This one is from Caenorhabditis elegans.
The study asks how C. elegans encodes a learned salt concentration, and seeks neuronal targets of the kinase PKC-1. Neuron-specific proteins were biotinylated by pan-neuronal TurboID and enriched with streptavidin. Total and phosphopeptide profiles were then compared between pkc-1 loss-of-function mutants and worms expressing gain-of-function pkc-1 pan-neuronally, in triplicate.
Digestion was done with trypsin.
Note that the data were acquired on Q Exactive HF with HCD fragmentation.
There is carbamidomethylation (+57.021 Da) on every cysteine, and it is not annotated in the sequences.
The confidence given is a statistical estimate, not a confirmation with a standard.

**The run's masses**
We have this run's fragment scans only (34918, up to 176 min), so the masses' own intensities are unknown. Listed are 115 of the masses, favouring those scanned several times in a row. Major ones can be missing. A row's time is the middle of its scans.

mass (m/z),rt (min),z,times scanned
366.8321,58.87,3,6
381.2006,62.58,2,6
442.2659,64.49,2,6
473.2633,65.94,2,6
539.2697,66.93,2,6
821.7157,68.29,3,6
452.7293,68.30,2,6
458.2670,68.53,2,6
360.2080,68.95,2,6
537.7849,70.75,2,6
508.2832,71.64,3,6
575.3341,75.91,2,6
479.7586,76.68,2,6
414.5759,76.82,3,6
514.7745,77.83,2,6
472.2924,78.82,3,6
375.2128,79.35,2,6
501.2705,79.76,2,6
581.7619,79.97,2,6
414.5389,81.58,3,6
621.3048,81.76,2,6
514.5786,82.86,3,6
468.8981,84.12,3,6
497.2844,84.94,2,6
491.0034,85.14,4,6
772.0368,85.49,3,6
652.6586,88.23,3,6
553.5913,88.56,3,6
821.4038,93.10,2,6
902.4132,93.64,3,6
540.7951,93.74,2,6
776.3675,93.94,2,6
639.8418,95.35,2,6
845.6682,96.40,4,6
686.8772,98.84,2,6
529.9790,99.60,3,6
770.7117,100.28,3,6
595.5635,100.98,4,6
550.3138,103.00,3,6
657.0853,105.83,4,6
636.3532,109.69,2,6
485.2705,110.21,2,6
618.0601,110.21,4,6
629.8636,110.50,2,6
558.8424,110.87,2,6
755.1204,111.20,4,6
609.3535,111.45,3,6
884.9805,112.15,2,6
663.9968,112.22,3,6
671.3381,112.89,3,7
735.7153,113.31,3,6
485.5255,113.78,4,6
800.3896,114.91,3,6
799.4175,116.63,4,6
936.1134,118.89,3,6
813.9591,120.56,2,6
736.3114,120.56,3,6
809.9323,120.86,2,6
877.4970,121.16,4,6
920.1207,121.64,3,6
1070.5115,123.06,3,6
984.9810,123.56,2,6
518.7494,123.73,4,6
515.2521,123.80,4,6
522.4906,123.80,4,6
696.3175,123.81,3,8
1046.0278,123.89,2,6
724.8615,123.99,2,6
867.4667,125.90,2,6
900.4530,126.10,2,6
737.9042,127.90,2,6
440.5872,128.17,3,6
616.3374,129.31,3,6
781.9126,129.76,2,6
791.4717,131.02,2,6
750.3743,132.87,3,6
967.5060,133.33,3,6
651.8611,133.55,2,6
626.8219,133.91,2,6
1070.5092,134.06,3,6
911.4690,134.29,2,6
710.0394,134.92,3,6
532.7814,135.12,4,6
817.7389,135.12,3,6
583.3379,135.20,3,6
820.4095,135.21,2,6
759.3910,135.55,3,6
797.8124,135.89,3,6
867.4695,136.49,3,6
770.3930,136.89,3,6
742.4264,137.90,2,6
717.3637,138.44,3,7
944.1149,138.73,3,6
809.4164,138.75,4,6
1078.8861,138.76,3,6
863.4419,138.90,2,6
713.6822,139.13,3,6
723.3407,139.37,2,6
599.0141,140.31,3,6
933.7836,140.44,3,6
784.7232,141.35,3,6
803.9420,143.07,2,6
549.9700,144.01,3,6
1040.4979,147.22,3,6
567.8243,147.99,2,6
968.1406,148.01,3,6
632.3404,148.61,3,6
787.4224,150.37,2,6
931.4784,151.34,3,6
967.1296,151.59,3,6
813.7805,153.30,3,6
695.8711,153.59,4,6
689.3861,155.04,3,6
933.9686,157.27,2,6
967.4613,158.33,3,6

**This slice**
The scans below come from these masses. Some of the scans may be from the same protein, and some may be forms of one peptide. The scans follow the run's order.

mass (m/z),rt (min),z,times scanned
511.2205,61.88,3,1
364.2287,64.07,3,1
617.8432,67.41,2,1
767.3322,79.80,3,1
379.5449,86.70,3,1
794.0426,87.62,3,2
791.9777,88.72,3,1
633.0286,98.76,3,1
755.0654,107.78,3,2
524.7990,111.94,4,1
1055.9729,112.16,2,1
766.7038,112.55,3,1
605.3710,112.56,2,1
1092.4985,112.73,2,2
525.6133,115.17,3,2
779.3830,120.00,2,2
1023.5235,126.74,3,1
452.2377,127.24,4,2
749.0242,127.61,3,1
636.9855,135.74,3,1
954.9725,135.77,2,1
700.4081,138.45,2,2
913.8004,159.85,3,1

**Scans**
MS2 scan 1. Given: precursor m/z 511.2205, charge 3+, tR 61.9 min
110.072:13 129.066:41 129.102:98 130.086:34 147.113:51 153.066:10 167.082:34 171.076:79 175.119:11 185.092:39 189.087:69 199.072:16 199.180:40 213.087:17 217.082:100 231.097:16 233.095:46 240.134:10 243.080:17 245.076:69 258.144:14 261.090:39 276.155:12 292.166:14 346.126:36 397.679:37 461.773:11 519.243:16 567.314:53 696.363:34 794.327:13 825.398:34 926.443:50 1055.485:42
Ranking: {"TDEMETEEYKEK": 0.99}
Matched peaks:
129.102 → y1-H2O
130.086 → y1-NH3
147.113 → y1
189.087 → a2
199.072 → b2-H2O
213.087 → internal ET-H2O
217.082 → b2
231.097 → internal ET
233.095 → internal EM-CO
243.080 → internal EM-H2O
245.076 → internal DE
258.144 → y2-H2O
261.090 → internal EM
276.155 → y2
292.166 → internal YK
346.126 → b3
519.243 → y8-H2O 2+
567.314 → y4
696.363 → y5
825.398 → y6
926.443 → y7
1055.485 → y8

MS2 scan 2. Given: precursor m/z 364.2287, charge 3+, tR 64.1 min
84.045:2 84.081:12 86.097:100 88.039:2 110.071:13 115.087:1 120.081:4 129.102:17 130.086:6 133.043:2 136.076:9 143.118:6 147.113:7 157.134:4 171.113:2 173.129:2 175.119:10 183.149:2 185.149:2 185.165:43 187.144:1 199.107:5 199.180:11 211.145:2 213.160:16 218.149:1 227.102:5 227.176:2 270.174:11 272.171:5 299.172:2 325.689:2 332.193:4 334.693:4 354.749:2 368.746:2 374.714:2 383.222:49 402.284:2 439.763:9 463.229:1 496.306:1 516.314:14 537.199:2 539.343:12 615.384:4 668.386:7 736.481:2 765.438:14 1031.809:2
Ranking: {"VLLPEHVKR": 0.99}
Matched peaks:
84.045 → immonium E-H2O
84.081 → immonium K-NH3
86.097 → immonium L/I
110.071 → immonium H
175.119 → y1
183.149 → internal LP-CO
185.165 → a2
199.107 → internal PE-CO
199.180 → internal LL-CO
211.145 → internal LP
213.160 → b2
227.102 → internal PE
227.176 → internal LL
270.174 → y4 2+
325.689 → y5-H2O 2+
334.693 → y5 2+
374.714 → y6-NH3 2+
383.222 → y6 2+
402.284 → y3
439.763 → y7 2+
463.229 → internal PEHV
496.306 → y8 2+
539.343 → y4
668.386 → y5
765.438 → y6

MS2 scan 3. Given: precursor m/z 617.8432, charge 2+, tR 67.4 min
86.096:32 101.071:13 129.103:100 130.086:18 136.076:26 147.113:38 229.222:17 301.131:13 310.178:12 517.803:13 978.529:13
Ranking: {"KQINDNVLYK": 0.90}
Matched peaks:
86.096 → immonium L/I
101.071 → immonium Q
129.103 → y1-H2O
130.086 → y1-NH3
136.076 → immonium Y
147.113 → y1
310.178 → y2
978.529 → y8

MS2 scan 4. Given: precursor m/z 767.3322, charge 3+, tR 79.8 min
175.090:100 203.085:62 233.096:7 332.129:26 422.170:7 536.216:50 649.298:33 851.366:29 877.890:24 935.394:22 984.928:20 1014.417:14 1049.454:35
Ranking: {"AMEVDERPTEQYSDIGGCDK": 0.90}
Matched peaks:
175.090 → a2
203.085 → b2
332.129 → b3
422.170 → y3
536.216 → y5
649.298 → y6
851.366 → y8
877.890 → y15 2+
935.394 → y16 2+
984.928 → y17 2+
1014.417 → y9
1049.454 → y18 2+

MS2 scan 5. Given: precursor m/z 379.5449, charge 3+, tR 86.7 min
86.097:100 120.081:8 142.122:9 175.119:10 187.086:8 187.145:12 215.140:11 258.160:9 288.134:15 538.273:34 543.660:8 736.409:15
Ranking: {"ITWVVPHER": 0.99}
Matched peaks:
86.097 → immonium L/I
175.119 → y1
187.145 → a2
215.140 → b2
288.134 → internal TW
538.273 → y4
736.409 → y6

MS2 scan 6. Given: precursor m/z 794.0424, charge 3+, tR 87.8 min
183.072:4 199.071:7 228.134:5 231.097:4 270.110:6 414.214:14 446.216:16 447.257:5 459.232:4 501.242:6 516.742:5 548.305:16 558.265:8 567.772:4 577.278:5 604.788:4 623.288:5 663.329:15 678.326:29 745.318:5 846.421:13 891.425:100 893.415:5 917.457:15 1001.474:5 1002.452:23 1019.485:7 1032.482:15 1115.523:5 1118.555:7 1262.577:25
Ranking: {"YLHYTPAADTEVQPMDTSNVK": 0.99}
Matched peaks:
228.134 → internal VQ
231.097 → internal TE
414.214 → b3
446.216 → y8 2+
447.257 → y4
459.232 → b8 2+
501.242 → y9-H2O 2+
516.742 → b9 2+
548.305 → y5
558.265 → b10-H2O 2+
577.278 → b4
663.329 → y6
678.326 → b5
846.421 → b7
891.425 → y8
893.415 → y17-H2O 2+
917.457 → b8
1001.474 → y9-H2O
1002.452 → y9-NH3
1019.485 → y9
1032.482 → b9
1115.523 → b10-H2O
1118.555 → y10
1262.577 → b11

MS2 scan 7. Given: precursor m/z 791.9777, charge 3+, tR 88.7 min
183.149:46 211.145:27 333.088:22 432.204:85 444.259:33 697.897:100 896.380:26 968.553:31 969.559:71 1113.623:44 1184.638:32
Ranking: {"DCGASDNNDALETDTDTFPCR": 0.60}
Matched peaks:
333.088 → b3
432.204 → y3
896.380 → y7

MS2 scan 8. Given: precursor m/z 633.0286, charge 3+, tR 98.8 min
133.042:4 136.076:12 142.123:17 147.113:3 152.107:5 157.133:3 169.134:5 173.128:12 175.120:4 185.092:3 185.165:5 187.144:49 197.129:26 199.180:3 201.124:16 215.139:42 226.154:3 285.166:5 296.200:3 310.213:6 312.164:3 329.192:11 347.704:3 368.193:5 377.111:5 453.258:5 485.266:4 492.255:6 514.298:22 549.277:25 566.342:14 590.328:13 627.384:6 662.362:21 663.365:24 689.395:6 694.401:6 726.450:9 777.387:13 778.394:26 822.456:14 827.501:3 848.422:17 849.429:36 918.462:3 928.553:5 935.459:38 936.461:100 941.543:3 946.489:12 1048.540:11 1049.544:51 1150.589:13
Ranking: {"RQPALQQFTTVLPAQAK": 0.99}
Matched peaks:
147.113 → y1
201.124 → y2-NH3
285.166 → b2
347.704 → b6 2+
453.258 → b4
485.266 → b8 2+
514.298 → y5
566.342 → b5
627.384 → y6
694.401 → b6
726.450 → y7
822.456 → b7
827.501 → y8
928.553 → y9
Probably mixed in: LTISADLGYGPR [z=2] - y1 175.120, b2 215.139, y3 329.192, y4 492.255, y5 549.277, y6 662.362, y7 777.387, y8 848.422, y9 935.459, y10 1048.540

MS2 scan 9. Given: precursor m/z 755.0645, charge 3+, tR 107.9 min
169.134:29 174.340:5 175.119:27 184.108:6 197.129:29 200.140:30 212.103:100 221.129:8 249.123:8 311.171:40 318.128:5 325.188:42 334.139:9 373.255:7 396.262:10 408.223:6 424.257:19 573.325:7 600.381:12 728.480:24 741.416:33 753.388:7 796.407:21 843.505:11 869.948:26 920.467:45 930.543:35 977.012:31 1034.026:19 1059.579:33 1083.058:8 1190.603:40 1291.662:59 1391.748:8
Ranking: {"VPNITFSNVTMESDKNIVVR": 0.99}
Matched peaks:
169.134 → a2
175.119 → y1
184.108 → internal PN-CO
197.129 → b2
212.103 → internal PN
221.129 → internal TF-CO
249.123 → internal TF
311.171 → b3
325.188 → internal PNI
373.255 → y3
396.262 → a4
424.257 → b4
600.381 → y5
728.480 → y6
796.407 → y14 2+
843.505 → y7
869.948 → y15 2+
920.467 → y16 2+
930.543 → y8
977.012 → y17 2+
1034.026 → y18 2+
1059.579 → y9
1190.603 → y10
1291.662 → y11

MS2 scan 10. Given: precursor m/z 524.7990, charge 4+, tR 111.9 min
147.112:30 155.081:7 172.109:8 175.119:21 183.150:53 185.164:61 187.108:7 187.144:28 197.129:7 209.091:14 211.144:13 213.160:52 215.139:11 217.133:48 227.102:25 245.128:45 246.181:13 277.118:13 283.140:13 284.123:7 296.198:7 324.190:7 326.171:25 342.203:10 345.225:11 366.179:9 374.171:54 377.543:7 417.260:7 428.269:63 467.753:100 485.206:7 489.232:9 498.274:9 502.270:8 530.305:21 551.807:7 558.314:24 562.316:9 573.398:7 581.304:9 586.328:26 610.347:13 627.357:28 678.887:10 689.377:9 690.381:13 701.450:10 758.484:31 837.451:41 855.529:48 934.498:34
Ranking: {"(ac)-ALPIKFHEHLQLPNAGIR": 0.90}
Matched peaks:
175.119 → y1
296.198 → a3
324.190 → b3
345.225 → y3
530.305 → y5
627.357 → y6

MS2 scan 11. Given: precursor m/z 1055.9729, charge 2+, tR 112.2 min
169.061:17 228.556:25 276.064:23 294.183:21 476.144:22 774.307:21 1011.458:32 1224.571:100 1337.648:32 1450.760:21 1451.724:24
Ranking: {"GQCDAELINVCNENSLFK": 0.90}
Matched peaks:
169.061 → b2-NH3
276.064 → internal CD
294.183 → y2
476.144 → internal CDAE
774.307 → b7
1011.458 → y8
1224.571 → y10
1337.648 → y11
1450.760 → y12

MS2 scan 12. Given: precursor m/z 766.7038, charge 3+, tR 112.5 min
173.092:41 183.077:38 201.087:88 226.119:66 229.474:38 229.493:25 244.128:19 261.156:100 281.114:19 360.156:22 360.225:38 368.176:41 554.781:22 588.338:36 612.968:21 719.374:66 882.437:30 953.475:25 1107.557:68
Ranking: {"EAVDSFIKADDPGAYMEVVNK": 0.90}
Matched peaks:
173.092 → a2
183.077 → b2-H2O
201.087 → b2
226.119 → internal PGA
244.128 → y2-NH3
261.156 → y2
360.225 → y3
588.338 → y5
719.374 → y6
882.437 → y7
953.475 → y8
1107.557 → y10

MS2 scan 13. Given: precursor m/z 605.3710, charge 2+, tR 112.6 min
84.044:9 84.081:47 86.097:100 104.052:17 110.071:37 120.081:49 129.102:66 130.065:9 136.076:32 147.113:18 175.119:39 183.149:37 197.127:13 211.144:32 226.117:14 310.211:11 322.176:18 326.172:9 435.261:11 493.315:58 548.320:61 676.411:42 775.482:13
Ranking: {"(pyro)-QIPLVKPYLR": 0.99}
Matched peaks:
84.044 → a1
84.081 → immonium K-NH3
86.097 → immonium L/I
136.076 → immonium Y
175.119 → y1
183.149 → internal IP-CO
197.127 → a2
211.144 → internal IP
310.211 → internal PLV
322.176 → b3
435.261 → b4
493.315 → y8 2+
548.320 → y4
676.411 → y5
775.482 → y6

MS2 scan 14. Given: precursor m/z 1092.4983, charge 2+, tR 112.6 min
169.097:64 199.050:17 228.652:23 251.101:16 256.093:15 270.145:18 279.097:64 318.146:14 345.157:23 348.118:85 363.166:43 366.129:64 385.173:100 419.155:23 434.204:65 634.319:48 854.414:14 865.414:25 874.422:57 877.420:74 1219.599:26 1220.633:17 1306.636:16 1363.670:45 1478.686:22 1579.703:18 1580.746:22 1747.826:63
Ranking: no reliable match

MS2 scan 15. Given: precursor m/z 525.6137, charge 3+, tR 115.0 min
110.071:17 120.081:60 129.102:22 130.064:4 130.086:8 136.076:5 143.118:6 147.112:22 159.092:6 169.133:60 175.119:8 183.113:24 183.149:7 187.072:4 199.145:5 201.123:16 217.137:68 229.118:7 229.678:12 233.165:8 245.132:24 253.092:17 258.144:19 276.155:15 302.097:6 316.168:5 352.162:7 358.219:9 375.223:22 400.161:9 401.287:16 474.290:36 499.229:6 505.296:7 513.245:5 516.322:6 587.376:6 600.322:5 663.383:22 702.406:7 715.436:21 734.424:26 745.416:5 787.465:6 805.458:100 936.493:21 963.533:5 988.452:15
Ranking: {"LFDHVFNDIVVEK": 0.99}
Matched peaks:
110.071 → immonium H
120.081 → immonium F
129.102 → y1-H2O
130.086 → y1-NH3
147.112 → y1
233.165 → a2
258.144 → y2-H2O
276.155 → y2
352.162 → internal DHV
375.223 → y3
400.161 → internal FDH
474.290 → y4
499.229 → internal FDHV
513.245 → b4
587.376 → y5
600.322 → y10 2+
702.406 → y6
988.452 → b8
Probably mixed in: IMAAFDIIR [z=2] - y1 175.119, b2 245.132, b3 316.168, y3 401.287, y5 663.383, y6 734.424, y7 805.458, y8 936.493

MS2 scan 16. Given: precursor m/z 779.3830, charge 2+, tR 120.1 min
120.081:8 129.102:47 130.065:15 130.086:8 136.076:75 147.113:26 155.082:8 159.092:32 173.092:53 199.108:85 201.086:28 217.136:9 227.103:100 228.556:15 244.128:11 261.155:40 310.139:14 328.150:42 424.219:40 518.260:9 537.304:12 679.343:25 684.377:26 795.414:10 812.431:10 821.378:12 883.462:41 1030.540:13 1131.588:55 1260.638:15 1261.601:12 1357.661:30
Ranking: {"AEPETFAQFLYNK": 0.99}
Matched peaks:
120.081 → immonium F
129.102 → y1-H2O
130.086 → y1-NH3
136.076 → immonium Y
147.113 → y1
173.092 → a2
199.108 → internal EP-CO
201.086 → b2
227.103 → internal EP
244.128 → y2-NH3
261.155 → y2
310.139 → internal PET-H2O
328.150 → internal PET
424.219 → y3
537.304 → y4
679.343 → y11 2+
684.377 → y5
795.414 → y6-NH3
812.431 → y6
883.462 → y7
1030.540 → y8
1131.588 → y9
1260.638 → y10
1357.661 → y11

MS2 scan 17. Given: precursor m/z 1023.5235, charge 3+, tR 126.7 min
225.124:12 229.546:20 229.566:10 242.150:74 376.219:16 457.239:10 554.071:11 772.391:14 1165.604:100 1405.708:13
Ranking: {"IQQSDSQFVVLHTSAYVPSLYETVTQK": 0.60}
Matched peaks:
225.124 → b2-NH3
242.150 → b2
376.219 → y3
457.239 → b4
1165.604 → y10
1405.708 → y25-NH3 2+

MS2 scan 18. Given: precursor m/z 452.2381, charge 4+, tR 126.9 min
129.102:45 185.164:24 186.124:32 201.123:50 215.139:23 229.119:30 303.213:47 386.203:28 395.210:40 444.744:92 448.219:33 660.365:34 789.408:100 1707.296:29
Ranking: {"GKFDIDELVEEVEKR": 0.90}
Matched peaks:
186.124 → b2
201.123 → internal DI-CO
229.119 → internal DI
303.213 → y2
386.203 → y6-H2O 2+
395.210 → y6 2+
444.744 → y7 2+
448.219 → b4
660.365 → y5
789.408 → y6

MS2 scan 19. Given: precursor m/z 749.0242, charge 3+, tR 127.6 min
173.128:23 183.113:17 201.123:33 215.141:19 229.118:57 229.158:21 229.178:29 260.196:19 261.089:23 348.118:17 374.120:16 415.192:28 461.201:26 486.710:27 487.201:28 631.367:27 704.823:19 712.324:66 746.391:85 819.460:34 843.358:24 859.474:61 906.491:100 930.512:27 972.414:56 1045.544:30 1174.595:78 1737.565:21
Ranking: {"DGKNPEAMEVEDAIDEEILK": 0.99}
Matched peaks:
201.123 → internal EV-CO
229.118 → internal EV
260.196 → y2
261.089 → internal ME
374.120 → internal DEE
415.192 → b4
486.710 → b9 2+
487.201 → internal IDEE
631.367 → y5
712.324 → b7
746.391 → y6
843.358 → b8
859.474 → y7
930.512 → y8
972.414 → b9
1045.544 → y9
1174.595 → y10

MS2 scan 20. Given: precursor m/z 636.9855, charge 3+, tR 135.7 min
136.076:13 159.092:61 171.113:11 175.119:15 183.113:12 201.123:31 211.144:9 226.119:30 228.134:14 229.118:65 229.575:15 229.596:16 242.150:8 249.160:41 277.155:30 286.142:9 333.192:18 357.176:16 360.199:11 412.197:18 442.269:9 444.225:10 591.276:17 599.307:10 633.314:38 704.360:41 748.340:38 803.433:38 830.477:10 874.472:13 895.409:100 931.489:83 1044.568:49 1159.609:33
Ranking: {"LYVQPQWVFDCLNAR": 0.90}
Matched peaks:
136.076 → immonium Y
159.092 → immonium W
175.119 → y1
249.160 → a2
277.155 → b2
360.199 → y3
412.197 → internal PQW
633.314 → y5
748.340 → y6
895.409 → y7

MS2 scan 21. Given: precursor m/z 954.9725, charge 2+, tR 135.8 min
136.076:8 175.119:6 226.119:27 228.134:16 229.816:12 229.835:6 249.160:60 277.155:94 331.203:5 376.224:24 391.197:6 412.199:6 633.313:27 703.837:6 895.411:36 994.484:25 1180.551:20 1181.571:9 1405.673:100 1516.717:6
The same neutral mass as scan 20, in a different charge state and at about the same time. The peaks in common include that scan's b2, y1, y5 and y7.
Ranking: {"LYVQPQWVFDCLNAR": 0.99}
Matched peaks:
136.076 → immonium Y
175.119 → y1
226.119 → internal QP
228.134 → internal VQ
249.160 → a2
277.155 → b2
376.224 → b3
391.197 → internal YVQ
412.199 → internal PQW
633.313 → y5
895.411 → y7
994.484 → y8
1180.551 → y9
1405.673 → y11
1516.717 → y12-NH3

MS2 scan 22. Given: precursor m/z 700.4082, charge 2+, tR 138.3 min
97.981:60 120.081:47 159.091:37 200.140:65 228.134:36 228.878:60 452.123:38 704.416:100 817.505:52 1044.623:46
Ranking: {"NLQNLLILTAMR": 0.90}
Matched peaks:
200.140 → a2
228.134 → b2
704.416 → y6
817.505 → y7
1044.623 → y9

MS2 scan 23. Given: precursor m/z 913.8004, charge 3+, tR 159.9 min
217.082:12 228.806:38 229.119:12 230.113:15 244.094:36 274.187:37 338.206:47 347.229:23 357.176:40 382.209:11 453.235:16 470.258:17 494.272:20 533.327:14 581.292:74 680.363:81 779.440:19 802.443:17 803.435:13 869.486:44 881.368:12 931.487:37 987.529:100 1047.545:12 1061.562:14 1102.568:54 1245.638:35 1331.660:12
Ranking: {"(pyro)-QLIDQVVQTALSETQDPEDISVTVK": 0.90}
Matched peaks:
217.082 → internal SE
229.119 → internal ID
230.113 → internal QT
244.094 → internal DQ
338.206 → b3
347.229 → y3
357.176 → internal IDQ
453.235 → b4
470.258 → internal LIDQ
494.272 → y9 2+
533.327 → y5
581.292 → b5
680.363 → b6
779.440 → b7
987.529 → y9
1061.562 → b10-H2O
1102.568 → y10
1331.660 → y12

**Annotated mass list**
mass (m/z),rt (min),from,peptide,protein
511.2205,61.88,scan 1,TDEMETEEYKEK,lpd-7
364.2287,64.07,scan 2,VLLPEHVKR,ribo-1
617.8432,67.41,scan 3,KQINDNVLYK,rpn-3
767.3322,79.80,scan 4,AMEVDERPTEQYSDIGGCDK,rpt-5
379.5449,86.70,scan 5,ITWVVPHER,lpd-7
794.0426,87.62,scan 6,YLHYTPAADTEVQPMDTSNVK,rpn-3
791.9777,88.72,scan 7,DCGASDNNDALETDTDTFPCR (uncertain),"nkb-3, if the peptide is right"
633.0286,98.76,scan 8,RQPALQQFTTVLPAQAK,ribo-1
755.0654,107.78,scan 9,VPNITFSNVTMESDKNIVVR,chc-1
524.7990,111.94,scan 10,(ac)-ALPIKFHEHLQLPNAGIR,chc-1
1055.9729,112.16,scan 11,GQCDAELINVCNENSLFK,chc-1
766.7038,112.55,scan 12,EAVDSFIKADDPGAYMEVVNK,chc-1
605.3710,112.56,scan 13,(pyro)-QIPLVKPYLR,chc-1
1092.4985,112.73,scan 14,unassigned,-
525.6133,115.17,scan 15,LFDHVFNDIVVEK,ribo-1
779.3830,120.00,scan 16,AEPETFAQFLYNK,nkb-3
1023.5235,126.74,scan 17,IQQSDSQFVVLHTSAYVPSLYETVTQK (uncertain),"ribo-1, if the peptide is right"
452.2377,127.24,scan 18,GKFDIDELVEEVEKR,chc-1
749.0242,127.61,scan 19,DGKNPEAMEVEDAIDEEILK,rpt-5
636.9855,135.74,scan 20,LYVQPQWVFDCLNAR,lpd-7
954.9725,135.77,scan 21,LYVQPQWVFDCLNAR,lpd-7
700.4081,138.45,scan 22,NLQNLLILTAMR,chc-1
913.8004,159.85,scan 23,(pyro)-QLIDQVVQTALSETQDPEDISVTVK,chc-1

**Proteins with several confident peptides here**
- Scans 1, 5, 20 and 21: 3 peptides of Pescadillo homolog (lpd-7, Q95Y89). These scans cover residues 199-207, 256-267 and 374-388 of its 531 residues.
- Scans 2, 8 and 15: 3 peptides of Dolichyl-diphosphooligosaccharide--protein glycosyltransferase subunit 1 (ribo-1, Q9GZH4). These scans cover residues 256-272, 338-350 and 355-363 of its 586 residues. Scan 17 may belong here too.
- Scans 3 and 6: 2 peptides of 26S proteasome non-ATPase regulatory subunit 3 (rpn-3, Q04908). These scans cover residues 66-75 and 94-114 of its 504 residues.
- Scans 4 and 19: 2 peptides of 26S protease regulatory subunit 6A (rpt-5, O76371). These scans cover residues 9-28 and 165-184 of its 430 residues.
- Scans 9, 10, 11, 12, 13, 18, 22 and 23: 8 peptides of Probable clathrin heavy chain 1 (chc-1, P34574). These scans cover residues 2-39, 840-854, 926-943, 971-995, 1025-1036, 1125-1145 and 1446-1455 of its 1681 residues.